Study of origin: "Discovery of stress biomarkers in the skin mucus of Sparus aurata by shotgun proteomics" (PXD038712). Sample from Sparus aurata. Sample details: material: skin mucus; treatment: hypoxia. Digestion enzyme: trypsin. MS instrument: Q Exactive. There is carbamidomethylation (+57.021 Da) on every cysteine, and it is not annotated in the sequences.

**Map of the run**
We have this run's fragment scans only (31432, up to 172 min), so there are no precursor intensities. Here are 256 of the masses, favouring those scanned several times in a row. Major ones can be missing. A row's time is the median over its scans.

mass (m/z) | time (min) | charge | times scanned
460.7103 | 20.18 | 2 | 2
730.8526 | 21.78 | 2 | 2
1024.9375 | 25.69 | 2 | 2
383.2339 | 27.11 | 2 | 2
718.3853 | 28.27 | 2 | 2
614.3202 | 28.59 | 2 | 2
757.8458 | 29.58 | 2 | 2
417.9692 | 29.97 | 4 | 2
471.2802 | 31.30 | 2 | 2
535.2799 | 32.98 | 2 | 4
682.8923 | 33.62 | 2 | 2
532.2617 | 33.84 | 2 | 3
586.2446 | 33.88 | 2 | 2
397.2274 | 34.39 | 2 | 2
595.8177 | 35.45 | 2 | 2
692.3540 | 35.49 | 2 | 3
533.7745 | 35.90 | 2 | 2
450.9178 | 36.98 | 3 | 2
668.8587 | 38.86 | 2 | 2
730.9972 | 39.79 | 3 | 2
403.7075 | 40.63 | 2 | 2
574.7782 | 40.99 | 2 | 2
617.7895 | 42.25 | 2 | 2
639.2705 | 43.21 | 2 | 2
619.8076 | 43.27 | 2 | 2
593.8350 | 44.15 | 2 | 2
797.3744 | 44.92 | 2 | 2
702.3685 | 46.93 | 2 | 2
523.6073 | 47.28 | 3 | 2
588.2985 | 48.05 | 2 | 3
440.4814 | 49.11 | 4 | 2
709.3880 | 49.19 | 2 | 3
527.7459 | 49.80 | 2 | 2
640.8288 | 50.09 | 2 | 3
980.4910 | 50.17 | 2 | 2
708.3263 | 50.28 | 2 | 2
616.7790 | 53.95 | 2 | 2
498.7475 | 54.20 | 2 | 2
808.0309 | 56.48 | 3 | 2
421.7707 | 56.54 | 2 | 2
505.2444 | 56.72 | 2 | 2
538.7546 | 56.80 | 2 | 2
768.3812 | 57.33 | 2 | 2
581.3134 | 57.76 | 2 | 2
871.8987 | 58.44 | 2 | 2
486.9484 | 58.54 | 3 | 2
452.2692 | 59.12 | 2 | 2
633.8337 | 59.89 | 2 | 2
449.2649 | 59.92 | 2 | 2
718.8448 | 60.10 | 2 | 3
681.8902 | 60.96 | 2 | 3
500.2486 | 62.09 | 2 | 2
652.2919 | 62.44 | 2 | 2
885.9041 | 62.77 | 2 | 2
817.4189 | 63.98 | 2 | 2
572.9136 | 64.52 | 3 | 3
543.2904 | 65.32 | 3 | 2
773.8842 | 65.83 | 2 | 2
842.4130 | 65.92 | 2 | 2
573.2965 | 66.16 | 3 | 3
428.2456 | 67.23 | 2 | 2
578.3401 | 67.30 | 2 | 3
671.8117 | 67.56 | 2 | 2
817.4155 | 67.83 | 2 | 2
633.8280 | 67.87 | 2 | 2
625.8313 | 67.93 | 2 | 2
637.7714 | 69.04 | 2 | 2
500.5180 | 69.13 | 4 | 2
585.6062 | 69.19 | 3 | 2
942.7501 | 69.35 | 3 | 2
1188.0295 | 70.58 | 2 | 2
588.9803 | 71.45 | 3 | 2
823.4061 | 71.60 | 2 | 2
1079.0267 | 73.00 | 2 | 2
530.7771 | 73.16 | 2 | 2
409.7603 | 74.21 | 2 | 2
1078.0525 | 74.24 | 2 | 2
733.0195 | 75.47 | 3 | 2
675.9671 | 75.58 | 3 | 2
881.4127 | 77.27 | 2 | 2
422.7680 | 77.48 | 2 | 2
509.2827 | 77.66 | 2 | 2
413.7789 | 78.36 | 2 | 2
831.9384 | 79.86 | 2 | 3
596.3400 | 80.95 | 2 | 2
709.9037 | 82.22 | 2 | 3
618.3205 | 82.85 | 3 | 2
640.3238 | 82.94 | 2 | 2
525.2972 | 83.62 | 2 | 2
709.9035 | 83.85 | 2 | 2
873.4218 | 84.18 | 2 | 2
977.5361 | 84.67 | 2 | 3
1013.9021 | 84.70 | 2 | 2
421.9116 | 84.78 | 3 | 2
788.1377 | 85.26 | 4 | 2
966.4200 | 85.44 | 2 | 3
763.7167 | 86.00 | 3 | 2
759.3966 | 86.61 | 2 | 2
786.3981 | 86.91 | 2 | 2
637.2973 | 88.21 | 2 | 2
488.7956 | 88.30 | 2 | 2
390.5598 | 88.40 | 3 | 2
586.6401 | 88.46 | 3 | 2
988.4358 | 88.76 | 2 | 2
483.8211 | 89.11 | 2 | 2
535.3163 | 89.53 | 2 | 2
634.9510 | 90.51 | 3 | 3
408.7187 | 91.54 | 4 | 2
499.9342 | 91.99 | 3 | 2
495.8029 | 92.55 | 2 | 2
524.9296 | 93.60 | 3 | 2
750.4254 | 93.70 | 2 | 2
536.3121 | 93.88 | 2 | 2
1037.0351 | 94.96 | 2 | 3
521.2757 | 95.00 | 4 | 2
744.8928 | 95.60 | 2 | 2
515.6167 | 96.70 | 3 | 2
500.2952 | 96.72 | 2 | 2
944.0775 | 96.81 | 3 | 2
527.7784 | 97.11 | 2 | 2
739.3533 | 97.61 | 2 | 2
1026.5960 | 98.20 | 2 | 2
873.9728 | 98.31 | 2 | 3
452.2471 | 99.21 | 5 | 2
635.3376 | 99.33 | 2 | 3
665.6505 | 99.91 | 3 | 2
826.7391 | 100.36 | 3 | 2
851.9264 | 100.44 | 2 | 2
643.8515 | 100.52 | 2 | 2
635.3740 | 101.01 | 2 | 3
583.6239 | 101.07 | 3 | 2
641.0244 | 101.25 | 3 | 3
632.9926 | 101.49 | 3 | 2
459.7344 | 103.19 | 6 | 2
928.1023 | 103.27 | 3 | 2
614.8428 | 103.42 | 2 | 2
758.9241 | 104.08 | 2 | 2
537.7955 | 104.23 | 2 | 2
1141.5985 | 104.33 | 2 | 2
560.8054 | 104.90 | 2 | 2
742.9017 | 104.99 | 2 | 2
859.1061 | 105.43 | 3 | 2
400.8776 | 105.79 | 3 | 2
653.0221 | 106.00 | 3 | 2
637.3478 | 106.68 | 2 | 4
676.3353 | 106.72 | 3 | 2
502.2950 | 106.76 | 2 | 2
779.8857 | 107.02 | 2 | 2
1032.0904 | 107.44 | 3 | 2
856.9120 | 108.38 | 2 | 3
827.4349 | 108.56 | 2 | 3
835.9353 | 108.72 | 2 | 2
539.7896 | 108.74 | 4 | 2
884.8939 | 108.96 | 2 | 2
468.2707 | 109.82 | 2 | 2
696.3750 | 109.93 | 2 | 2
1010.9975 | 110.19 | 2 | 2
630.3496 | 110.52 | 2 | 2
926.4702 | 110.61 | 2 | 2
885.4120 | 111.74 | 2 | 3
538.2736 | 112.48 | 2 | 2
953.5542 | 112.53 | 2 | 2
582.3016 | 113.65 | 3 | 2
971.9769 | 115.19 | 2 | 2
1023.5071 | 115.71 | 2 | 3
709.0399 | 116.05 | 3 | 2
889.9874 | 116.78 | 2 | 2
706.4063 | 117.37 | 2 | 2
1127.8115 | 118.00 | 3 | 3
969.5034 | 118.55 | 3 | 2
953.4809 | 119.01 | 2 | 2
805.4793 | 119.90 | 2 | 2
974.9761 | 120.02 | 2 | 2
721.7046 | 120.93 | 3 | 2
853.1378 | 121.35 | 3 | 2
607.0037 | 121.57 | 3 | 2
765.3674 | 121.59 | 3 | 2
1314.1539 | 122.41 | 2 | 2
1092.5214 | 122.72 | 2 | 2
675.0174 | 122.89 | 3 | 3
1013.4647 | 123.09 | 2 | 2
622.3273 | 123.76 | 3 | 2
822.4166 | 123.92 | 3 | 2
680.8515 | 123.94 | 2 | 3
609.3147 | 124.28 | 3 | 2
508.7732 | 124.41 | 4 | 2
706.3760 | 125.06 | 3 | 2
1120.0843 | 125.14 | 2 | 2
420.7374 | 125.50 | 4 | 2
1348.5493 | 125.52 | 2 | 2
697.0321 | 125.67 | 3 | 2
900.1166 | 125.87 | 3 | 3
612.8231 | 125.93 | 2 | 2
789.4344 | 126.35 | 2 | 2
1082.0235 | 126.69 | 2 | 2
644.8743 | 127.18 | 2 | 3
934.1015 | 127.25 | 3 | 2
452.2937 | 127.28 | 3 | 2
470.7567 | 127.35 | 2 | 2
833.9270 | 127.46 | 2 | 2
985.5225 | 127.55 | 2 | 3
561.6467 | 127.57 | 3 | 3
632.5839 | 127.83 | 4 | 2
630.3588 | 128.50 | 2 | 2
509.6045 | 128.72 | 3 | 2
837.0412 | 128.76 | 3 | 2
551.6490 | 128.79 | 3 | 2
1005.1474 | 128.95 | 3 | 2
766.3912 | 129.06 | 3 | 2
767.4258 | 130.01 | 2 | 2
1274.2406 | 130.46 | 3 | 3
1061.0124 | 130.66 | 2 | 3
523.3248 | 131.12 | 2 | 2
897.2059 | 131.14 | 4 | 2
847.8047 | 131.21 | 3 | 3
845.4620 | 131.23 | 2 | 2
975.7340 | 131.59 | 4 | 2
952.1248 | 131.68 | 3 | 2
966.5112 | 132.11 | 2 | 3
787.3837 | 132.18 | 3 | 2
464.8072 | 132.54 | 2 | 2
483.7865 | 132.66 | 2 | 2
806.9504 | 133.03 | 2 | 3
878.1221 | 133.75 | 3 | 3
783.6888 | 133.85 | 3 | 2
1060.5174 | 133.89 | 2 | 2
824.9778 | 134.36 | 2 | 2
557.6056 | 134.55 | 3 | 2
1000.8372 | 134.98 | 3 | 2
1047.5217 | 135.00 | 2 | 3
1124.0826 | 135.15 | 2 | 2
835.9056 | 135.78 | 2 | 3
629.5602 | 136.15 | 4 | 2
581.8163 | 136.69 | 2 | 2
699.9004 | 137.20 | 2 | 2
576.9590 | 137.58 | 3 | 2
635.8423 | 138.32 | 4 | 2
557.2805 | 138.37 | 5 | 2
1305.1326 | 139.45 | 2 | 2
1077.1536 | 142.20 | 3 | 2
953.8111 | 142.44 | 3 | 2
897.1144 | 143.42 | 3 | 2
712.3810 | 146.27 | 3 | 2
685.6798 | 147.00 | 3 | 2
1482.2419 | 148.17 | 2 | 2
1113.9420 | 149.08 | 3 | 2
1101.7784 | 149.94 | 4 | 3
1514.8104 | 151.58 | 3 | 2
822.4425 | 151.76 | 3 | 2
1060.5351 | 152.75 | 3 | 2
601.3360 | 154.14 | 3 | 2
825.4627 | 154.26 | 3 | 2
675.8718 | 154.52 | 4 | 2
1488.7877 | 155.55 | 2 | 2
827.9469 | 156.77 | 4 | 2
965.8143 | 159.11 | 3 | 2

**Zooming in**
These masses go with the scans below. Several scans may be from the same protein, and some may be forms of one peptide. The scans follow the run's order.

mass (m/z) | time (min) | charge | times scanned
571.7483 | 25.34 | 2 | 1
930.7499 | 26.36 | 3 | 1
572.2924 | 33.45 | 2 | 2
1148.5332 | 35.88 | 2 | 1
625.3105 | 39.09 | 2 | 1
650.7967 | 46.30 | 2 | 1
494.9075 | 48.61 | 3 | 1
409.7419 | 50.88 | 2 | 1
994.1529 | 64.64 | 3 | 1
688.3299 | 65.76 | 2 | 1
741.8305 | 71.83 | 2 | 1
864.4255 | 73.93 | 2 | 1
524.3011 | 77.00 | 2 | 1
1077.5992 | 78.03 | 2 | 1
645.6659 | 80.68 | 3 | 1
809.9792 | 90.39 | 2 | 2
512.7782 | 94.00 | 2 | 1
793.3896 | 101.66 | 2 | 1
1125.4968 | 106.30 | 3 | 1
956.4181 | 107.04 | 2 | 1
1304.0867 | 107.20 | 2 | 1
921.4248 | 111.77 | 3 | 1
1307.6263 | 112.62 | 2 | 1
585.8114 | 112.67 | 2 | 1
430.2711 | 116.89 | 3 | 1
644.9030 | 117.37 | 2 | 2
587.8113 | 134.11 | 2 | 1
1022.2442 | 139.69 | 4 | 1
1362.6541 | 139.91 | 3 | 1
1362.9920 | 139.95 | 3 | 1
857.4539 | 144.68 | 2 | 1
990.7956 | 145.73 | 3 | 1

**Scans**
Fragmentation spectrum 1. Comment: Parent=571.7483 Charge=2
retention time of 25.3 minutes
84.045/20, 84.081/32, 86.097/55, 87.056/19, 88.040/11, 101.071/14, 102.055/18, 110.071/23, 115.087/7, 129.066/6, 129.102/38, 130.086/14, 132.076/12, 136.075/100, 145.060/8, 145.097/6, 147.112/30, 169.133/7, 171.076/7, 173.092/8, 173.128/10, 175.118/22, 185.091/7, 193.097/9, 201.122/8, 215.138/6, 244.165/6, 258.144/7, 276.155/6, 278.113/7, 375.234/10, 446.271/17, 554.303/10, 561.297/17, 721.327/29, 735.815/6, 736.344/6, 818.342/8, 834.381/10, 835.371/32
Leading candidate: SGYNCDASIR
Assignment confidence: almost certain, 99%
From: Lysosomal Pro-X carboxypeptidase (PRCP, A0A671TDH1)
Ion assignments:
- imm. Y, 136.075
- imm. L/I, 86.097
- y7, 835.371
- y6, 721.327
- y1, 175.118
- imm. N, 87.056
- y5, 561.297
- y4, 446.271
- imm. D, 88.040
- y3, 375.234
- internal SI-28, 173.128
- internal SI, 201.122
- b2, 145.060
- y7-17, 818.342
- internal YN, 278.113

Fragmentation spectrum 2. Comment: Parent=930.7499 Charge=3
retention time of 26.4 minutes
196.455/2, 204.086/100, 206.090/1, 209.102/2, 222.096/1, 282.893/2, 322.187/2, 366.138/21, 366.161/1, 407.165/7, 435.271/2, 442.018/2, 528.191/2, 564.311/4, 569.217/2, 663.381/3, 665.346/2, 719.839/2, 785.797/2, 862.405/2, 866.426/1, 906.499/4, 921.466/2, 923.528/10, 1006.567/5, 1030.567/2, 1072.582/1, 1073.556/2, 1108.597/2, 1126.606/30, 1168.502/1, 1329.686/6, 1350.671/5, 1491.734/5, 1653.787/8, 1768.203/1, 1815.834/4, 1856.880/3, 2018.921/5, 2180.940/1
Leading candidate: unknown

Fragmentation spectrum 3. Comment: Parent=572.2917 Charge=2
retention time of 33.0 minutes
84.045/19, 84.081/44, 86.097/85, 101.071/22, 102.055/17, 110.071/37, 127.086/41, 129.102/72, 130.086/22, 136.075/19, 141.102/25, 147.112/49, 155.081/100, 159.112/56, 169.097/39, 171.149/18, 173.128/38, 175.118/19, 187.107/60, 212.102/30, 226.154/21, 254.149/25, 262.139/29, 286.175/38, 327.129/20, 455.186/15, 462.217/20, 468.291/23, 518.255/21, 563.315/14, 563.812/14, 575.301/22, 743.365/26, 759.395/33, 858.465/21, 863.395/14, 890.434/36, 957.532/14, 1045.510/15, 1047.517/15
Leading candidate: PNDQILAEDK via the M+1 peak
Assignment confidence: highly likely, 90%
From: adenosine kinase (ADK, A0A671YU26)
Ion assignments:
- imm. L/I, 86.097
- y1-18, 129.102
- y1, 147.112
- imm. K-17, 84.081
- b2, 212.102
- y2, 262.139
- imm. Q, 101.071
- y5, 575.301
- y1-17, 130.086
- y4, 462.217
- b3, 327.129
- imm. E-18, 84.045
- imm. E, 102.055
- y9, 1045.510
- b4, 455.186
Probably co-isolated: SVVVLQGGEQK (2+), giving b2 187.107, b3 286.175, y5 518.255, y7 759.395, y8 858.465, y9 957.532

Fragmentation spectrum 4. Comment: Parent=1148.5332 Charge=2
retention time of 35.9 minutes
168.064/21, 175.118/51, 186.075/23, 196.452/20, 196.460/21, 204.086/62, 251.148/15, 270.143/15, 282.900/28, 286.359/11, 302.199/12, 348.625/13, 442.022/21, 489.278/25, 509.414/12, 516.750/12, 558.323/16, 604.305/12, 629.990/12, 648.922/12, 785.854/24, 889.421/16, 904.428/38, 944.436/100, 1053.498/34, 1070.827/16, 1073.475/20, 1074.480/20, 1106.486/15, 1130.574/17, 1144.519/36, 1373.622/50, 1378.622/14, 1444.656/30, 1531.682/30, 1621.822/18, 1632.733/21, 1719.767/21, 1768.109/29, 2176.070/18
Leading candidate: STVTSTSTSATQAEPQDDVSGAR
Assignment confidence: almost certain, 99%
From: Proline dehydrogenase (prodhb, A0A671XMM6)
Ion assignments:
- y9, 944.436
- y1, 175.118
- y13, 1373.622
- y11, 1144.519
- y14, 1444.656
- y15, 1531.682
- y5, 489.278
- y16, 1632.733
- y17, 1719.767
- y10+i, 1074.480
- y10, 1073.475
- b3-18, 270.143
- y6, 604.305

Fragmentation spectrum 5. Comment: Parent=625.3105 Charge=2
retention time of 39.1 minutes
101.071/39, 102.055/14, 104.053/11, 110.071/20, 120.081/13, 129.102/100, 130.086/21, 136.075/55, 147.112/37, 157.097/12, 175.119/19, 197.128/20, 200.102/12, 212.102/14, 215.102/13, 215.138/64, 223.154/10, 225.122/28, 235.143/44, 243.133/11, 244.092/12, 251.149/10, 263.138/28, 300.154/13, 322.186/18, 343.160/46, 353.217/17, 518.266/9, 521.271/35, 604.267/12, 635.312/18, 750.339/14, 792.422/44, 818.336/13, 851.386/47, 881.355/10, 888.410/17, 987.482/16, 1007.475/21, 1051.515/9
Leading candidate: ELGVTDNPNYK
Assignment confidence: highly likely, 90%
From: Ubiquitin-like domain-containing CTD phosphatase 1 (UBLCP1, A0A671VKA1)
Ion assignments:
- y1-18, 129.102
- a2, 215.138
- imm. Y, 136.075
- y7, 851.386
- y1, 147.112
- y4, 521.271
- b2-18, 225.122
- y9, 1007.475
- y1-17, 130.086
- y5, 635.312
- y6, 750.339
- a1, 102.055
- b3, 300.154
- b2, 243.133

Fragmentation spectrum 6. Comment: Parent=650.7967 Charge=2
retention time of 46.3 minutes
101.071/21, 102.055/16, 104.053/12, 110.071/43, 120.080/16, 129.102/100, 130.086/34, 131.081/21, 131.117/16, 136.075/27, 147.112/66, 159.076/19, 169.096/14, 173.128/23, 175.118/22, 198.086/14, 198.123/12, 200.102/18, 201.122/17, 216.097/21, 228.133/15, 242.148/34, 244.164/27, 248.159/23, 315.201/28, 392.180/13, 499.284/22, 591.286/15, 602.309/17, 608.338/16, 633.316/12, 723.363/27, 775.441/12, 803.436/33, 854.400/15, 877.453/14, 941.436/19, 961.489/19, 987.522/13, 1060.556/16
Leading candidate: ASGGSSMDGFSAVK
Assignment confidence: almost certain, 99%
From: Proline dehydrogenase (prodhb, A0A671XMM6)
Ion assignments:
- y1-18, 129.102
- y1, 147.112
- y1-17, 130.086
- y7, 723.363
- b3, 216.097
- a2, 131.081
- y9, 941.436
- b2, 159.076
- y6, 608.338
- imm. F, 120.080
- y8, 854.400
- b3-18, 198.086
- imm. M, 104.053

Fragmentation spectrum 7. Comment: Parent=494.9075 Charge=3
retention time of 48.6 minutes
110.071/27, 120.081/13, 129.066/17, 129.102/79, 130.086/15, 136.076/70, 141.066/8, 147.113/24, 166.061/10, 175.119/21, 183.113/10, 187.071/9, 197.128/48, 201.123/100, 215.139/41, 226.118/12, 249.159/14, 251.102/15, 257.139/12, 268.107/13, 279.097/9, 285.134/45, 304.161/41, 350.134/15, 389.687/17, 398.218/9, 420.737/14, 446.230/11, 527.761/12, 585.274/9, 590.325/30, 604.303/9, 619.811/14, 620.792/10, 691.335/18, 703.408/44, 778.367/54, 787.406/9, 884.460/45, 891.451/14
Leading candidate: EIADYLSSGKDER
Assignment confidence: almost certain, 99%
From: IST1 homolog (IST1, A0A671TQV3)
Ion assignments:
- imm. Y, 136.076
- y7, 778.367
- a2, 215.139
- y2, 304.161
- y1, 175.119
- y6, 691.335
- y7^2, 389.687
- internal ADY, 350.134
- y8, 891.451
- y9^2, 527.761
- y8^2, 446.230
- y11^2, 620.792
- y5, 604.303
- y10^2, 585.274

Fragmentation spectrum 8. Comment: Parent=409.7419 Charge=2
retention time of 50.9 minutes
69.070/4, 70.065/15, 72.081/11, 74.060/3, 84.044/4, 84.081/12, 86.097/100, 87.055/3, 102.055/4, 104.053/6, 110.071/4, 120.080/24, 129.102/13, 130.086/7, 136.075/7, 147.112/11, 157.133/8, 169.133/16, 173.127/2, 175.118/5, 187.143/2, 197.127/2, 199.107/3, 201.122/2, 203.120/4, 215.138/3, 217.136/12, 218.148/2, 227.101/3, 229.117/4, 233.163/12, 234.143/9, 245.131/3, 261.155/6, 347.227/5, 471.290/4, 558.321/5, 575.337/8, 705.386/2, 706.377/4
Leading candidate: IFSPLNK
Assignment confidence: more likely than not, 75%
Next best: LFSPNIK (less likely, 25%)
More than one sequence is compatible with the scan.
From: Nuclear pore complex protein Nup155 (NUP155, A0A671YH61), if the peptide is right
Ion assignments (best match):
- imm. L/I, 86.097
- imm. F, 120.080
- imm. P, 70.065
- y1-18, 129.102
- imm. K-17, 84.081
- a2, 233.163
- y1, 147.112
- y1-17, 130.086
- b2, 261.155
- b5, 558.321
- y4, 471.290
- imm. N, 87.055
- y6, 705.386

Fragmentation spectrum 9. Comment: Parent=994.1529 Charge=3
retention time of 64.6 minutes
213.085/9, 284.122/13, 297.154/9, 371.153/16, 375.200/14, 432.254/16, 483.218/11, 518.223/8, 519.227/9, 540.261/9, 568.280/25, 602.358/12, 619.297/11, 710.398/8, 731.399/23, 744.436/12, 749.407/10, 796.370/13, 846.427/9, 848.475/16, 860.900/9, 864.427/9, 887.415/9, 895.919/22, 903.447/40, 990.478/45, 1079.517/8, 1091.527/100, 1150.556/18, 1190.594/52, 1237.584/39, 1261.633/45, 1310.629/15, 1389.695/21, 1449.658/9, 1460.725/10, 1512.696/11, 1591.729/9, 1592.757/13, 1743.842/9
Leading candidate: GRQPEPAQSGAASPDAAQAVTSGDEAVTGVR
Assignment confidence: almost certain, 99%
From: RNA helicase (MOV10, A0A671X2L5)
Ion assignments:
- y11, 1091.527
- y12, 1190.594
- y10, 990.478
- y13, 1261.633
- y9, 903.447
- b13, 1237.584
- b5, 568.280
- y7, 731.399
- b19^2, 895.919
- y14, 1389.695
- b12, 1150.556
- internal ASPD, 371.153
- y4, 432.254
- b17^2, 796.370
- internal PDA, 284.122
- y6, 602.358
- internal PDAAQ, 483.218
- b13^2, 619.297
- y15, 1460.725
- b8, 864.427
- y18, 1743.842
- b17, 1591.729
- internal PD, 213.085
- internal PAQ, 297.154
- y8, 846.427
- b11^2, 540.261
- b15, 1449.658
- b11, 1079.517

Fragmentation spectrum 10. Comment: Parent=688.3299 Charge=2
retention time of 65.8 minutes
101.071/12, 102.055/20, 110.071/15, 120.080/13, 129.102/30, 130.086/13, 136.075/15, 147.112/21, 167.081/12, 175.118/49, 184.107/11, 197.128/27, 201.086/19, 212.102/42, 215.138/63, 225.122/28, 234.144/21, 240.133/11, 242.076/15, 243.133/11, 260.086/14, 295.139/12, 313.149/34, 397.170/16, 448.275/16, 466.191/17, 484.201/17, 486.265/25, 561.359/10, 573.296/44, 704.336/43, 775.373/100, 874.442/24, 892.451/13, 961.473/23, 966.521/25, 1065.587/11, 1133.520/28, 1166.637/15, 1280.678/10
Leading candidate: ELGDSVAMSPVDR
Assignment confidence: almost certain, 99%
From: Nuclear pore complex protein Nup155 (NUP155, A0A671YH61)
Ion assignments:
- y7, 775.373
- a2, 215.138
- y1, 175.118
- y5, 573.296
- y6, 704.336
- b2-18, 225.122
- y11, 1133.520
- internal PV, 197.128
- y4, 486.265
- y8, 874.442
- y9, 961.473
- a1, 102.055
- b5-18, 484.201
- b4-18, 397.170
- internal GDS-18, 242.076
- internal GDS, 260.086
- b2, 243.133

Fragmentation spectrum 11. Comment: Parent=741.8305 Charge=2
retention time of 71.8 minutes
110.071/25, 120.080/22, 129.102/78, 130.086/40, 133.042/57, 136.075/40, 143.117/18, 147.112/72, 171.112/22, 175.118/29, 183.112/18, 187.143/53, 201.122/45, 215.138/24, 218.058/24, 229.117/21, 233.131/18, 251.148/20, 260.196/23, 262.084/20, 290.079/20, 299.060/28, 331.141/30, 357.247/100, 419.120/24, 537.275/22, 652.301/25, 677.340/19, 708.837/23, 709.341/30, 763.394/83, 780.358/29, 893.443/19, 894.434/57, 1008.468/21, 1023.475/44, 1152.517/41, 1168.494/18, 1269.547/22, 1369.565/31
Leading candidate: IGCEEMGGYEPLK
Assignment confidence: almost certain, 99%
From: 3-phosphoinositide-dependent protein kinase 1 (PDPK1, A0A671WI52)
Ion assignments:
- y3, 357.247
- y7, 763.394
- y1-18, 129.102
- y1, 147.112
- imm. C(cam), 133.042
- y8, 894.434
- y9, 1023.475
- y10, 1152.517
- y1-17, 130.086
- imm. Y, 136.075
- y12, 1369.565
- b3, 331.141
- internal GC, 218.058
- internal CEE, 419.120
- y2, 260.196
- b2, 171.112
- internal CE, 290.079
- internal CE-28, 262.084
- a2, 143.117

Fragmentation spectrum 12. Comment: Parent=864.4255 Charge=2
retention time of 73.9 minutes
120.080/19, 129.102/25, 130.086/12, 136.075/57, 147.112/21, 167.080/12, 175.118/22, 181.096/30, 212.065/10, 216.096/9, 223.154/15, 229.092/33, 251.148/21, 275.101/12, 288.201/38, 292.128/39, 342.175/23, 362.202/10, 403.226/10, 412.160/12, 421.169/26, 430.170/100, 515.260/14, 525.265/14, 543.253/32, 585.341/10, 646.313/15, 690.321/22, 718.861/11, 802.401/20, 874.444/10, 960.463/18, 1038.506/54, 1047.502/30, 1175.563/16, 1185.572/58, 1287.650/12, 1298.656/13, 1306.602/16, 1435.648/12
Leading candidate: YEHIFPTSVEYSQK
Assignment confidence: highly likely, 90%
From: a variant or close relative of von Willebrand factor A domain-containing protein 5A-like (LOC115566878, A0A671W736)
Ion assignments:
- b3, 430.170
- y10, 1185.572
- imm. Y, 136.075
- y9, 1038.506
- b4, 543.253
- y1-18, 129.102
- b5, 690.321
- y1, 147.112
- internal HI, 251.148
- imm. F, 120.080
- internal HI-28, 223.154
- a4, 515.260
- y4, 525.265
- y11, 1298.656
- y1-17, 130.086
- b3-18, 412.160
- b12-18, 1435.648
- b2-18, 275.101
- y3, 362.202
- internal SQ, 216.096

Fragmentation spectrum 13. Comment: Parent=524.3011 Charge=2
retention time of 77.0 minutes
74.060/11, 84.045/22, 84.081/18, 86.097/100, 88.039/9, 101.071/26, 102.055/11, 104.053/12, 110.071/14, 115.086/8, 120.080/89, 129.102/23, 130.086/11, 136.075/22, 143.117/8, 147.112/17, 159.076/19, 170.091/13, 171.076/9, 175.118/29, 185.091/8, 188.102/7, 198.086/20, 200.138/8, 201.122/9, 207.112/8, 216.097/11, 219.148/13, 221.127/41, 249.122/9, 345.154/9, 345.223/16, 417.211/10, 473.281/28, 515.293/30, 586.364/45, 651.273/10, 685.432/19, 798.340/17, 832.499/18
Leading candidate: QSFVIQGLR
Assignment confidence: almost certain, 99%
From: Calpain-1 catalytic subunit-like (LOC115565931, A0A671WT99)
Ion assignments:
- imm. L/I, 86.097
- imm. F, 120.080
- y5, 586.364
- precursor-18^2, 515.293
- y1, 175.118
- y4, 473.281
- a1, 101.071
- imm. Q-17, 84.045
- b2-18, 198.086
- y6, 685.432
- y7, 832.499
- y3, 345.223
- b2, 216.097
- b3-18, 345.154
- a2, 188.102

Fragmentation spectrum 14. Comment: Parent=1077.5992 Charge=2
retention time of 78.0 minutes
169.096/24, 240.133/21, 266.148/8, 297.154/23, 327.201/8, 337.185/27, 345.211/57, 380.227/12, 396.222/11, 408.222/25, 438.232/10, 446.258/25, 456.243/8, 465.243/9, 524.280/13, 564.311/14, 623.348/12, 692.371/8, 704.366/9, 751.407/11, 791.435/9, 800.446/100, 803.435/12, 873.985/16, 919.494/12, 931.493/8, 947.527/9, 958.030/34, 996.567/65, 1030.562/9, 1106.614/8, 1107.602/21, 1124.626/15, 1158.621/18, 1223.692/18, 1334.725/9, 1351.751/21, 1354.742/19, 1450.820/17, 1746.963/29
Leading candidate: APAPAPAQVQVQPVPGSITPTK
Assignment confidence: almost certain, 99%
From: Testin (TES, A0A671V1X9)
Ion assignments:
- y8, 800.446
- y10, 996.567
- y3, 345.211
- y19^2, 958.030
- y17, 1746.963
- b4, 337.185
- b5, 408.222
- y4, 446.258
- b2, 169.096
- internal PAQ, 297.154
- y13, 1351.751
- y11-17, 1107.602
- b3, 240.133
- b14, 1354.742
- y12, 1223.692
- b12, 1158.621
- y14, 1450.820
- y17^2, 873.985
- y11, 1124.626
- internal PAPAQV, 564.311
- internal PAQVQ, 524.280
- b9, 803.435
- a5, 380.227
- internal PAQVQV, 623.348
- internal PAQV, 396.222
- internal PVPGS, 438.232
- y13-17, 1334.725
- b11, 1030.562
- internal PAPAQ, 465.243
- b8, 704.366
- internal PGSIT, 456.243
- internal PAP, 266.148
- b10, 931.493
- y3-18, 327.201
- y11-18, 1106.614

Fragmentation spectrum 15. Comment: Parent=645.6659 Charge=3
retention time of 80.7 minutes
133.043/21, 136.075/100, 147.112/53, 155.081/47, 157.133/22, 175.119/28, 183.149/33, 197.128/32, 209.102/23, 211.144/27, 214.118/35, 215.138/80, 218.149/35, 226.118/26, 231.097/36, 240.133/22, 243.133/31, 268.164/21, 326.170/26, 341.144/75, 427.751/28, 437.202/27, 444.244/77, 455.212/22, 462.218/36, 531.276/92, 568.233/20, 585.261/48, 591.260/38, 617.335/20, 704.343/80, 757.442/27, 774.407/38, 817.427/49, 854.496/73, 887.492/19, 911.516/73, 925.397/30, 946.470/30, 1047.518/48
Leading candidate: VNAGDQPGADVGPLISPEAK
Assignment confidence: almost certain, 99%
From: Methylmalonate-semialdehyde/malonate-semialdehyde dehydrogenase [acylating], mitochondrial (ALDH6A1, A0A671YPH3)
Ion assignments:
- y5, 531.276
- y4, 444.244
- internal DQP, 341.144
- y8, 854.496
- y9, 911.516
- y1, 147.112
- b6, 585.261
- b2, 214.118
- y2, 218.149
- b10, 925.397
- y8^2, 427.751
- y7, 757.442
- internal PGA, 226.118
- internal GPL, 268.164
- b6-17, 568.233
Probably co-isolated: ELTEILEGEEK (2+), giving b2 243.133, y4 462.218, y5 591.260, y6 704.343, y7 817.427, y8 946.470, y9 1047.518

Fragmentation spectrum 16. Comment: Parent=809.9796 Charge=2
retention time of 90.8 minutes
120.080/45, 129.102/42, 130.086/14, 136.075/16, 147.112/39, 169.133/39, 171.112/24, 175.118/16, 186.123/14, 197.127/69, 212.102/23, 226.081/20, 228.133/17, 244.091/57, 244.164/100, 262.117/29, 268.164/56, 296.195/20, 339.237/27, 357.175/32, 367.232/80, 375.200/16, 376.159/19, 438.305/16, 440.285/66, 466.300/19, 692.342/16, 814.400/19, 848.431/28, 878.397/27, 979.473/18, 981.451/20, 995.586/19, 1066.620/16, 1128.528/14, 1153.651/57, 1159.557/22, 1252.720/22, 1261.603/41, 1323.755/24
Leading candidate: VPVAVSATAANVVPVPK
Assignment confidence: almost certain, 99%
From: Testin (TES, A0A671V1X9)
Ion assignments:
- y2, 244.164
- b4, 367.232
- b2, 197.127
- y4, 440.285
- y12, 1153.651
- internal PVA, 268.164
- y1-18, 129.102
- y1, 147.112
- a2, 169.133
- a4, 339.237
- internal VA, 171.112
- y14, 1323.755
- y13, 1252.720
- b3, 296.195
- b5, 466.300
- y10, 995.586
- a5, 438.305
- y11, 1066.620
- y1-17, 130.086
Probably co-isolated: QDLPNAMGVSELTDK (2+), giving b2 244.091, b3 357.175, y6 692.342, y8 848.431, y9 979.473, y12 1261.603

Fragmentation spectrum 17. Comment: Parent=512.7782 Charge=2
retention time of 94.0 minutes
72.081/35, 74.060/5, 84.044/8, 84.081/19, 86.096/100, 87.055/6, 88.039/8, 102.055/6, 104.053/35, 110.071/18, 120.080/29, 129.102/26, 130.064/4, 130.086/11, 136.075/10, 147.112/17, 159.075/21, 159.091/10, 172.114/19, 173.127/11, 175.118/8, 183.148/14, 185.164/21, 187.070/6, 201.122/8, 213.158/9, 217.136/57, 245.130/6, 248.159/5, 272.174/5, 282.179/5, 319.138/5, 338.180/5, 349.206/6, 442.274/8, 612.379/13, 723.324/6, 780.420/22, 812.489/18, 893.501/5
Leading candidate: MLGFNLTTK
Assignment confidence: almost certain, 99%
From: Succinate--CoA ligase [GDP-forming] subunit beta, mitochondrial (SUCLG2, A0A671V0Y0)
Ion assignments:
- imm. L/I, 86.096
- a2, 217.136
- imm. M, 104.053
- imm. F, 120.080
- y1-18, 129.102
- y7, 780.420
- imm. K-17, 84.081
- y1, 147.112
- y1-17, 130.086
- imm. N, 87.055
- y3, 349.206
- b2, 245.130
- internal GFN, 319.138
- imm. T, 74.060
- y8, 893.501
- y2, 248.159

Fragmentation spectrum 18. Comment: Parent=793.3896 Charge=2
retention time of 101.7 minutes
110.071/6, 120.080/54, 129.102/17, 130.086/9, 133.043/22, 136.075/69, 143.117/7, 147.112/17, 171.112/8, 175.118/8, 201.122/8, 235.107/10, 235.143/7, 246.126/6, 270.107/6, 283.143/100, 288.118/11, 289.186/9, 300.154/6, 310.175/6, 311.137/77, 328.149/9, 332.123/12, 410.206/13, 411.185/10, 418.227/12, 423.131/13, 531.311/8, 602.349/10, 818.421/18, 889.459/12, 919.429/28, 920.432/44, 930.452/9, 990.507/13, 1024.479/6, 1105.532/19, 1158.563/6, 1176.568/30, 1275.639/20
Leading candidate: FYVADTASEALEAAK
Assignment confidence: almost certain, 99%
From: Succinate--CoA ligase [GDP-forming] subunit beta, mitochondrial (SUCLG2, A0A671V0Y0)
Ion assignments:
- a2, 283.143
- b2, 311.137
- imm. Y, 136.075
- imm. F, 120.080
- y12, 1176.568
- y13, 1275.639
- y11, 1105.532
- y8, 818.421
- y1, 147.112
- y1-18, 129.102
- y10, 990.507
- b3, 410.206
- y4, 418.227
- y9, 889.459
- internal ADT, 288.118
- y6, 602.349
- y1-17, 130.086
- y3, 289.186
- y5, 531.311
- internal VA, 171.112
- y2-17, 201.122
- internal VA-28, 143.117
- internal ADT-18, 270.107
- y12-18, 1158.563

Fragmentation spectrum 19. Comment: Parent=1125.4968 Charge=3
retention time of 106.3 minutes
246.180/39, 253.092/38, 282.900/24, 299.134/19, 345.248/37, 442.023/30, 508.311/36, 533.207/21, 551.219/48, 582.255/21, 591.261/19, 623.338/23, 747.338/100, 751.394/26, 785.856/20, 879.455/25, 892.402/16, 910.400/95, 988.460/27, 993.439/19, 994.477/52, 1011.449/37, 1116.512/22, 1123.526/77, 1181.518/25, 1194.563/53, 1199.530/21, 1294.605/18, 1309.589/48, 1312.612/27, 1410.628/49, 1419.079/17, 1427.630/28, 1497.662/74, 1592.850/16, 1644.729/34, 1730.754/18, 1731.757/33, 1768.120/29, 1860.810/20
Leading candidate: DHPSNPVYTTSLDSESFSTDAEDQQDYVVK
Assignment confidence: almost certain, 98%
From: RAD50-interacting protein 1 (RINT1, A0A671WGS5)
Ion assignments:
- b7, 747.338
- b8, 910.400
- y9, 1123.526
- y13, 1497.662
- y10, 1194.563
- y8, 994.477
- y12, 1410.628
- b5, 551.219
- y11, 1309.589
- y2, 246.180
- b2, 253.092
- y3, 345.248
- b9, 1011.449
- y4, 508.311
- y14, 1644.729
- y15, 1731.757
- b13, 1427.630
- b12, 1312.612
- y6, 751.394
- y7, 879.455
- b11-18, 1181.518
- y5, 623.338
- b5-18, 533.207
- b11, 1199.530
- y16, 1860.810
- internal PSN, 299.134
- b11-18^2, 591.261
- b9-18, 993.439
- b12-18, 1294.605
- b16, 1730.754
- b8-18, 892.402

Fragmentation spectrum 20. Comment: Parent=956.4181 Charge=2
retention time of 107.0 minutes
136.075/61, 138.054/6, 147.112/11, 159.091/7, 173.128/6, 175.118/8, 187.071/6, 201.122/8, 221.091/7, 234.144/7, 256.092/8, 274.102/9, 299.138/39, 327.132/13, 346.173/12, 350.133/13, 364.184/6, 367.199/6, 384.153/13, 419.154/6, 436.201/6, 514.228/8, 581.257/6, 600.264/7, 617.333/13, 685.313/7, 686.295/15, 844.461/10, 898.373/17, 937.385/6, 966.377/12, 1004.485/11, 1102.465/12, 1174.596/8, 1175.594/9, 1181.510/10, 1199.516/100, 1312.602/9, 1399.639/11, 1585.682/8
Leading candidate: YYGESLPFGPDSYSDSK
Assignment confidence: almost certain, 99%
From: Lysosomal Pro-X carboxypeptidase (PRCP, A0A671TDH1)
Ion assignments:
- y11, 1199.516
- imm. Y, 136.075
- a2, 299.138
- y8, 898.373
- y6, 686.295
- b3, 384.153
- b2, 327.132
- internal YGE, 350.133
- y10, 1102.465
- y1, 147.112
- y13, 1399.639
- y11-18, 1181.510
- internal GES, 274.102
- y12, 1312.602
- internal PFGPD, 514.228
- internal SL, 201.122
- internal GES-18, 256.092
- y15, 1585.682
- y2, 234.144
- y11^2, 600.264
- internal YG, 221.091
- y4, 436.201
- internal SL-28, 173.128
- internal GE, 187.071
- y9-18, 937.385
- y5-18, 581.257

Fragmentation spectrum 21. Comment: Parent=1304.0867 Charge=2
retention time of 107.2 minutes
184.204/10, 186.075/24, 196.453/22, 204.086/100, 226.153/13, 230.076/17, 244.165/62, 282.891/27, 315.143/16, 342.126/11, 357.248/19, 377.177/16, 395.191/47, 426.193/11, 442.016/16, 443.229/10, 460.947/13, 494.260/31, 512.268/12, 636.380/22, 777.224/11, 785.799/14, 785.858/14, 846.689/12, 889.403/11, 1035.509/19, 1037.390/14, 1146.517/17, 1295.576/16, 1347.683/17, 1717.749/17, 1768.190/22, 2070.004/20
Leading candidate: WQGIYMSHDADGSGVICDQELPK via the M+1 peak
Assignment confidence: about even, 60%
From: Calpain small subunit 1-like (LOC115569860, A0A671TVS1), if the peptide is right
Ion assignments:
- y2, 244.165
- y3, 357.248
- b16, 1717.749
- y21^2, 1146.517
- b2, 315.143
- y2-18, 226.153
- y7, 889.403

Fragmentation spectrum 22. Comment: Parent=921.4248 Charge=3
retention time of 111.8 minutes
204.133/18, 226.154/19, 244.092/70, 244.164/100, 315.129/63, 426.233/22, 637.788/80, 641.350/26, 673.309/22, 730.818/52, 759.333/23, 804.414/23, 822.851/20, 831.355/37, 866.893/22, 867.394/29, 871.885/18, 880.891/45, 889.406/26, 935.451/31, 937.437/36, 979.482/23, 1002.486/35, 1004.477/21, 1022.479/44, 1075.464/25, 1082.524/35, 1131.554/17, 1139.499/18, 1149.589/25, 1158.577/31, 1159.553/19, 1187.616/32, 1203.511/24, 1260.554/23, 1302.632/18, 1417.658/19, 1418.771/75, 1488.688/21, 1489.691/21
Leading candidate: RWQGIYMSHDADGSGVICDQELPK
Assignment confidence: almost certain, 99%
From: Calpain small subunit 1-like (LOC115569860, A0A671TVS1)
Ion assignments:
- y2, 244.164
- b10^2, 637.788
- internal DQ, 244.092
- b12^2, 730.818
- b16^2, 880.891
- b8, 1022.479
- b15^2, 831.355
- b17^2, 937.437
- y8, 1002.486
- b7, 935.451
- y10, 1158.577
- y7, 889.406
- b5, 641.350
- b21^2, 1203.511
- b6, 804.414
- b13^2, 759.333
- b11^2, 673.309
- y14+i, 1489.691
- y14, 1488.688
- b8-18, 1004.477
- b15-17^2, 822.851
- y2-18, 226.154
- b9, 1159.553
- y13, 1417.658
- y12, 1302.632
- b16-18^2, 871.885
- a9, 1131.554

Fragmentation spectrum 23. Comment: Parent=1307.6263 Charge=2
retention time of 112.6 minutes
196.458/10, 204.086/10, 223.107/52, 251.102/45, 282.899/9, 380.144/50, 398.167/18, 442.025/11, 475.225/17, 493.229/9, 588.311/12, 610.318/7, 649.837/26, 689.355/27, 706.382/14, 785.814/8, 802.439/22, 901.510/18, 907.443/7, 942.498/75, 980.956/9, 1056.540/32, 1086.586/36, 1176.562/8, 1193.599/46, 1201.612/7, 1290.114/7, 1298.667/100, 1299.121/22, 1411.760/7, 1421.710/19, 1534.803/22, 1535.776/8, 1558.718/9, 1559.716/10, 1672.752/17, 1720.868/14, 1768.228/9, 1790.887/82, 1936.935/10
Leading candidate: FVESNTSEWLDIHNPATNEVVGR
Assignment confidence: highly likely, 90%
From: Methylmalonate-semialdehyde/malonate-semialdehyde dehydrogenase [acylating], mitochondrial (ALDH6A1, A0A671YPH3)
Ion assignments:
- y9, 942.498
- y11, 1193.599
- y10, 1056.540
- y14, 1534.803
- precursor-17^2, 1299.121
- y13, 1421.710
- b14, 1672.752
- y15, 1720.868
- b13+i, 1559.716
- y17, 1936.935
- b13, 1558.718
- y11-17, 1176.562

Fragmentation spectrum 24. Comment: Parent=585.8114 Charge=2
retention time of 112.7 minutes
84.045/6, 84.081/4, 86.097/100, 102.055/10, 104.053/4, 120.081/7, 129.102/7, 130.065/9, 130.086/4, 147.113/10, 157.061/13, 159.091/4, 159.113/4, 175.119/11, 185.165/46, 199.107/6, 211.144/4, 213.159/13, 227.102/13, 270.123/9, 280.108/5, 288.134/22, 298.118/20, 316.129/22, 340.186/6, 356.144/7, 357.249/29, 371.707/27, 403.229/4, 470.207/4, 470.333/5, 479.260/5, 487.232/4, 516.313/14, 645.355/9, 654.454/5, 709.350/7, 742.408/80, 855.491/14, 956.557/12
Leading candidate: EWLPELVER
Assignment confidence: almost certain, 99%
From: Methylmalonate-semialdehyde/malonate-semialdehyde dehydrogenase [acylating], mitochondrial (ALDH6A1, A0A671YPH3)
Ion assignments:
- imm. L/I, 86.097
- y6, 742.408
- y6^2, 371.707
- b2, 316.129
- a2, 288.134
- b2-18, 298.118
- y4, 516.313
- y7, 855.491
- internal PE, 227.102
- y1, 175.119
- a1, 102.055
- y5, 645.355
- internal PE-28, 199.107
- imm. E-18, 84.045
- internal LPE, 340.186
- internal LP, 211.144
- y3, 403.229
- imm. W, 159.091
Probably co-isolated: LVGNMALLPLK (2+), giving y1 147.113, b2 213.159, y3 357.249, y4 470.333, y6 654.454, y9 956.557

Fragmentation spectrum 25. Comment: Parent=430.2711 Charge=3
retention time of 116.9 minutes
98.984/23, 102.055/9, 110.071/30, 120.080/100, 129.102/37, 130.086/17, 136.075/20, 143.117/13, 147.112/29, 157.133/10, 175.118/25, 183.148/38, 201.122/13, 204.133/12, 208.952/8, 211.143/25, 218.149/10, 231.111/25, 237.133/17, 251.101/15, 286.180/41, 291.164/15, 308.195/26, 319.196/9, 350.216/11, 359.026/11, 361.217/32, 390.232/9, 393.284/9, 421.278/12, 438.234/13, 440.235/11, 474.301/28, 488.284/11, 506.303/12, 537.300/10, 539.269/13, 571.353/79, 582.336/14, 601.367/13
Leading candidate: LPPIPTVPLSVR
Assignment confidence: almost certain, 99%
From: Translocase of outer mitochondrial membrane 34 (tomm34, A0A671URR4)
Ion assignments:
- y5, 571.353
- y5^2, 286.180
- a2, 183.148
- y3, 361.217
- y4, 474.301
- b3, 308.195
- b2, 211.143
- y1, 175.118
- b6-18, 601.367
- b4, 421.278
- a4, 393.284

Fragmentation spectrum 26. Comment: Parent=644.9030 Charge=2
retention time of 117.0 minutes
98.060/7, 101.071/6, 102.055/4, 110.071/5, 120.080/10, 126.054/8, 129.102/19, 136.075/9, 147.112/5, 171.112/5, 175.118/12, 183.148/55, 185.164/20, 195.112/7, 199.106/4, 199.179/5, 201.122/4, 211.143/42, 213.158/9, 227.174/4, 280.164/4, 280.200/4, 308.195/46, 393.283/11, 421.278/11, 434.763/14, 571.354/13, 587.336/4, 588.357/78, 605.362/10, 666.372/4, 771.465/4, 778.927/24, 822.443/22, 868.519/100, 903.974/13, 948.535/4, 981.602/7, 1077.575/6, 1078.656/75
The same neutral mass as scan 25, in a different charge state and at about the same time. Shared peaks include that scan's b2, b3, b4, y1 and y5.
Leading candidate: LPPIPTVPLSVR
Assignment confidence: almost certain, 99%
From: Translocase of outer mitochondrial membrane 34 (tomm34, A0A671URR4)
Ion assignments:
- y8, 868.519
- y11^2, 588.357
- y10, 1078.656
- a2, 183.148
- b3, 308.195
- b2, 211.143
- y8^2, 434.763
- y5, 571.354
- y1, 175.118
- a4, 393.283
- b4, 421.278
- internal PPIPTV, 605.362
- y9, 981.602
- internal PP, 195.112
- internal PT-28, 171.112
- y7, 771.465
- internal PT, 199.106
- a3, 280.200
- internal TV, 201.122

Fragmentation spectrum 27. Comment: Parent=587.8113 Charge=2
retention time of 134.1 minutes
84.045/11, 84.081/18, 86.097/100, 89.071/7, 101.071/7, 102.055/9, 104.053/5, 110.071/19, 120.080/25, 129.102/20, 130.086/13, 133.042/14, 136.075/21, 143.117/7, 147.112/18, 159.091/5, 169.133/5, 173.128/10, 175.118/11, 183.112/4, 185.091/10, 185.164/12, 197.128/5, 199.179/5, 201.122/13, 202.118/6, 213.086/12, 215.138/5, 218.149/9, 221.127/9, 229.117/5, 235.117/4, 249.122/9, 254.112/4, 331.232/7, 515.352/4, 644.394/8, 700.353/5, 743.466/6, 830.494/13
Leading candidate: (+42.01)-AACSVEALLAK
Assignment confidence: almost certain, 99%
From: Ribosome biogenesis regulatory protein (RRS1, A0A671YLJ6)
Ion assignments:
- imm. L/I, 86.097
- y1-18, 129.102
- imm. K-17, 84.081
- y1, 147.112
- imm. C(cam), 133.042
- y2-17, 201.122
- y1-17, 130.086
- y8, 830.494
- imm. E-18, 84.045
- b2, 185.091
- y2, 218.149
- imm. E, 102.055
- y6, 644.394
- y3, 331.232
- y7, 743.466
- internal VE, 229.117
- y5, 515.352

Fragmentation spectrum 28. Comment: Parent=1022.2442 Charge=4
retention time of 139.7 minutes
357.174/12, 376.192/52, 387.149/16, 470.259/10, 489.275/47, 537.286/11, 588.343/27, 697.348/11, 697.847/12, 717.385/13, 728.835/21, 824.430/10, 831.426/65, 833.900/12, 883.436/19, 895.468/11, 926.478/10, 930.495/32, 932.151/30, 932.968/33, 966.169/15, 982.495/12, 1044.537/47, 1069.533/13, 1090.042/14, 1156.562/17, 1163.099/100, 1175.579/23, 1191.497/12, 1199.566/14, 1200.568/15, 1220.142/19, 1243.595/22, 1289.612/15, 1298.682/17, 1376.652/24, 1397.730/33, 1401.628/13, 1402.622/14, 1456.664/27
Leading candidate: AADEVSAGKLDDHFPLVVWQTGSGTQSNMNVNEVISNR
Assignment confidence: highly likely, 90%
From: Fumarate hydratase, mitochondrial (FH, A0A671VNF3)
Ion assignments:
- y7, 831.426
- y3, 376.192
- y4, 489.275
- y9, 1044.537
- b18^2, 932.968
- y8, 930.495
- y5, 588.343
- b14, 1456.664
- y12, 1376.652
- y10, 1175.579
- b14^2, 728.835
- b17^2, 883.436
- b4, 387.149
- y11, 1289.612
- b20^2, 1090.042
- y6, 717.385
- b16^2, 833.900

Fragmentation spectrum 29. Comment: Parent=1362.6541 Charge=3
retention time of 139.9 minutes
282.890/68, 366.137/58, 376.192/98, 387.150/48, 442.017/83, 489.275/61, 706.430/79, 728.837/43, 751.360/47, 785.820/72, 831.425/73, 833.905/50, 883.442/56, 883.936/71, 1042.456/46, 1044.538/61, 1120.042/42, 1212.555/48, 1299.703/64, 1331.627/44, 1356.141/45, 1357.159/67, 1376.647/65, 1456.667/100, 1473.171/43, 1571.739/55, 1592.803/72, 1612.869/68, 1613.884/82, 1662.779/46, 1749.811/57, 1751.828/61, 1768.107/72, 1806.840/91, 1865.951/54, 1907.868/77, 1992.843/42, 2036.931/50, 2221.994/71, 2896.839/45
Same neutral mass as scan 28, at another charge and at about the same time. The peaks in common include scan 28's b14^2, b16^2, b17^2, y3, y4, y7, y9 and y12.
Leading candidate: AADEVSAGKLDDHFPLVVWQTGSGTQSNMNVNEVISNR
Assignment confidence: highly likely, 90%
From: Fumarate hydratase, mitochondrial (FH, A0A671VNF3)
Ion assignments:
- b14, 1456.667
- y3, 376.192
- y17, 1806.840
- y18, 1907.868
- y7, 831.425
- y20, 2221.994
- b17^2+i, 883.936
- y12, 1376.647
- y4, 489.275
- y9, 1044.538
- y16, 1749.811
- b17^2, 883.442
- b16^2, 833.905
- b4, 387.150
- y15, 1662.779
- b14^2, 728.837

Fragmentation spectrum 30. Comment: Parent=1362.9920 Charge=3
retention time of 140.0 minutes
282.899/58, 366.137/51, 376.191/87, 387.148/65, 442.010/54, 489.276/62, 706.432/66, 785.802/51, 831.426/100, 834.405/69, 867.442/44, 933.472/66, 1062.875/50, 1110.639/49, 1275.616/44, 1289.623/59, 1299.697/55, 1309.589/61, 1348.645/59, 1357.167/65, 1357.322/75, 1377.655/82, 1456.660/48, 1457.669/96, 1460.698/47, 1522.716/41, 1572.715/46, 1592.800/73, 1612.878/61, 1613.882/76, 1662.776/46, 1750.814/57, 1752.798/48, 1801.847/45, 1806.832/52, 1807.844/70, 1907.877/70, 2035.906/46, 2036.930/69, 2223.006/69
Leading candidate: AADEVSAGKLDDHFPLVVWQTGSGTQSNMNVNEVISNR via the M+1 peak
Assignment confidence: highly likely, 85%
From: Fumarate hydratase, mitochondrial (FH, A0A671VNF3)
Ion assignments:
- y7, 831.426
- b14+i, 1457.669
- y3, 376.191
- y18, 1907.877
- y17+i, 1807.844
- b4, 387.148
- y4, 489.276
- b13, 1309.589
- y11, 1289.623
- y17, 1806.832
- b14, 1456.660
- y28^2, 1572.715
- y19, 2035.906
- y15, 1662.776

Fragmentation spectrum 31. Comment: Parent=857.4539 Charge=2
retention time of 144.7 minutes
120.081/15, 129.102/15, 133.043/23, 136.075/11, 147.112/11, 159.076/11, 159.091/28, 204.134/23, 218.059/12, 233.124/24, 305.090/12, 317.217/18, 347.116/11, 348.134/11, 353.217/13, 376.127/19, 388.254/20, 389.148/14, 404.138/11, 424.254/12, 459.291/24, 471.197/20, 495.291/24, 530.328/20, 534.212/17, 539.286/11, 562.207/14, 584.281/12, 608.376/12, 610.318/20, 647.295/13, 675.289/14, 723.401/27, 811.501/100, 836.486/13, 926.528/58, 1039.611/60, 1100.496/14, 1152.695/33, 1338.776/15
Leading candidate: ASGCWLLDPALAAALGK
Assignment confidence: almost certain, 99%
From: von Willebrand factor A domain-containing protein 5A-like (LOC115566878, A0A671W736)
Ion assignments:
- y9, 811.501
- y11, 1039.611
- y10, 926.528
- y12, 1152.695
- imm. W, 159.091
- y5, 459.291
- internal PALAAA, 495.291
- y2, 204.134
- imm. C(cam), 133.043
- y4, 388.254
- y6, 530.328
- b4, 376.127
- y3, 317.217
- a5, 534.212
- y1-18, 129.102
- y13, 1338.776
- b6, 675.289
- b5, 562.207
- a6, 647.295
- internal PALA, 353.217
- internal PALAA, 424.254
- internal SGC, 305.090
- internal GC, 218.059
- b2, 159.076
- a4, 348.134
- internal CW, 347.116
- internal GCW, 404.138
- y1, 147.112

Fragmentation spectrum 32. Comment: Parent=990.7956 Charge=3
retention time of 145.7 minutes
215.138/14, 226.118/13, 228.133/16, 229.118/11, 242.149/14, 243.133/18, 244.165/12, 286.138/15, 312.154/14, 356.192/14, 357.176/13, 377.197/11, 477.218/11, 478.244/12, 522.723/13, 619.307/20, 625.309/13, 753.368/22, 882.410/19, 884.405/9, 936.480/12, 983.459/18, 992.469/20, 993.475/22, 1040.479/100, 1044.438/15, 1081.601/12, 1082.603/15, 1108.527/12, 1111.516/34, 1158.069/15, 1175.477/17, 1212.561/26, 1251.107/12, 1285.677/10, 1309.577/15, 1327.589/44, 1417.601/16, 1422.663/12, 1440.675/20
Leading candidate: QVEVDGQQCMLEILDTAGTEQFTAMR
Assignment confidence: almost certain, 98%
From: Ras-related protein Rap-1b (rap1b, A0A671W9H3)
Ion assignments:
- y9, 1040.479
- y12, 1327.589
- y10, 1111.516
- y11, 1212.561
- y6, 753.368
- y13, 1440.675
- y7, 882.410
- y8, 983.459
- internal LE, 243.133
- b10, 1175.477
- b12, 1417.601
- b2, 228.133
- b9, 1044.438
- y12-18, 1309.577
- internal LE-28, 215.138
- b3, 357.176
- y5, 625.309
- y4, 478.244
- y13-18, 1422.663
- y3, 377.197
- internal VE, 229.118
- b8, 884.405

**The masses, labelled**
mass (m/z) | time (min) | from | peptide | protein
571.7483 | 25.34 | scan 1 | SGYNCDASIR | PRCP
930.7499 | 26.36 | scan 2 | no label | -
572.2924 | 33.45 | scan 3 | PNDQILAEDK via the M+1 peak | ADK
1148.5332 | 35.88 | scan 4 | STVTSTSTSATQAEPQDDVSGAR | prodhb
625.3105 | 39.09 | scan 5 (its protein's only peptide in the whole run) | ELGVTDNPNYK | UBLCP1 (rests on one peptide)
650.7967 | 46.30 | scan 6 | ASGGSSMDGFSAVK | prodhb
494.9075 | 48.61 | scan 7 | EIADYLSSGKDER | IST1
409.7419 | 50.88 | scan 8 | IFSPLNK (uncertain) | NUP155, if the peptide is right
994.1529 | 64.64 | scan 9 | GRQPEPAQSGAASPDAAQAVTSGDEAVTGVR | MOV10
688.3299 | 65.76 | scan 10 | ELGDSVAMSPVDR | NUP155
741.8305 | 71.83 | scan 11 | IGCEEMGGYEPLK | PDPK1
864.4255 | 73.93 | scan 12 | YEHIFPTSVEYSQK | a variant or close relative of von Willebrand factor A domain-containing protein 5A-like (A0A671W736)
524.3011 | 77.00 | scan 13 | QSFVIQGLR | Calpain-1 catalytic subunit-like (A0A671WT99)
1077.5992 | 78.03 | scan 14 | APAPAPAQVQVQPVPGSITPTK | TES
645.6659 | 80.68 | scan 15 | VNAGDQPGADVGPLISPEAK | ALDH6A1
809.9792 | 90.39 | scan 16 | VPVAVSATAANVVPVPK | TES
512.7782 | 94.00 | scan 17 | MLGFNLTTK | SUCLG2
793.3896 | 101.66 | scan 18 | FYVADTASEALEAAK | SUCLG2
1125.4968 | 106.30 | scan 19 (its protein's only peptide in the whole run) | DHPSNPVYTTSLDSESFSTDAEDQQDYVVK | RINT1 (rests on one peptide)
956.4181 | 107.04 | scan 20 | YYGESLPFGPDSYSDSK | PRCP
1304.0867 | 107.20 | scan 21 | WQGIYMSHDADGSGVICDQELPK via the M+1 peak (uncertain) | Calpain small subunit 1-like (A0A671TVS1), if the peptide is right
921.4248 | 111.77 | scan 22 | RWQGIYMSHDADGSGVICDQELPK | Calpain small subunit 1-like (A0A671TVS1)
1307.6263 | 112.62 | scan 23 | FVESNTSEWLDIHNPATNEVVGR | ALDH6A1
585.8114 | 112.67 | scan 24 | EWLPELVER | ALDH6A1
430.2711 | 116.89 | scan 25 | LPPIPTVPLSVR | tomm34
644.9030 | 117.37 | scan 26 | LPPIPTVPLSVR | tomm34
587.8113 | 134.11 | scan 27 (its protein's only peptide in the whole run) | (+42.01)-AACSVEALLAK | RRS1 (rests on one peptide)
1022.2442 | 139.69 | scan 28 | AADEVSAGKLDDHFPLVVWQTGSGTQSNMNVNEVISNR | Fumarate hydratase, mitochondrial (A0A671VNF3)
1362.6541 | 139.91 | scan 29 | AADEVSAGKLDDHFPLVVWQTGSGTQSNMNVNEVISNR | Fumarate hydratase, mitochondrial (A0A671VNF3)
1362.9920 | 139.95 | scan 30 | AADEVSAGKLDDHFPLVVWQTGSGTQSNMNVNEVISNR via the M+1 peak | Fumarate hydratase, mitochondrial (A0A671VNF3)
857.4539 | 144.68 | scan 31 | ASGCWLLDPALAAALGK | von Willebrand factor A domain-containing protein 5A-like (A0A671W736)
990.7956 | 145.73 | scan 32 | QVEVDGQQCMLEILDTAGTEQFTAMR | rap1b

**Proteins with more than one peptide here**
- Scans 1 and 20: 2 peptides of Lysosomal Pro-X carboxypeptidase (PRCP, A0A671TDH1). These scans cover residues 122-138 and 227-236 of its 489 residues.
- Scans 4 and 6: 2 peptides of Proline dehydrogenase (prodhb, A0A671XMM6). These scans cover residues 70-92 and 290-303 of its 668 residues.
- Scans 12 and 31: 2 peptides of von Willebrand factor A domain-containing protein 5A-like (LOC115566878, A0A671W736) or of its close relatives.
- Scans 14 and 16: 2 peptides of Testin (TES, A0A671V1X9). These scans cover residues 137-158 and 162-178 of its 687 residues.
- Scans 15, 23 and 24: 3 peptides of Methylmalonate-semialdehyde/malonate-semialdehyde dehydrogenase [acylating], mitochondrial (ALDH6A1, A0A671YPH3). These scans cover residues 38-60, 321-329 and 335-354 of its 525 residues.
- Scans 17 and 18: 2 peptides of Succinate--CoA ligase [GDP-forming] subunit beta, mitochondrial (SUCLG2, A0A671V0Y0). These scans cover residues 81-95 and 142-150 of its 453 residues.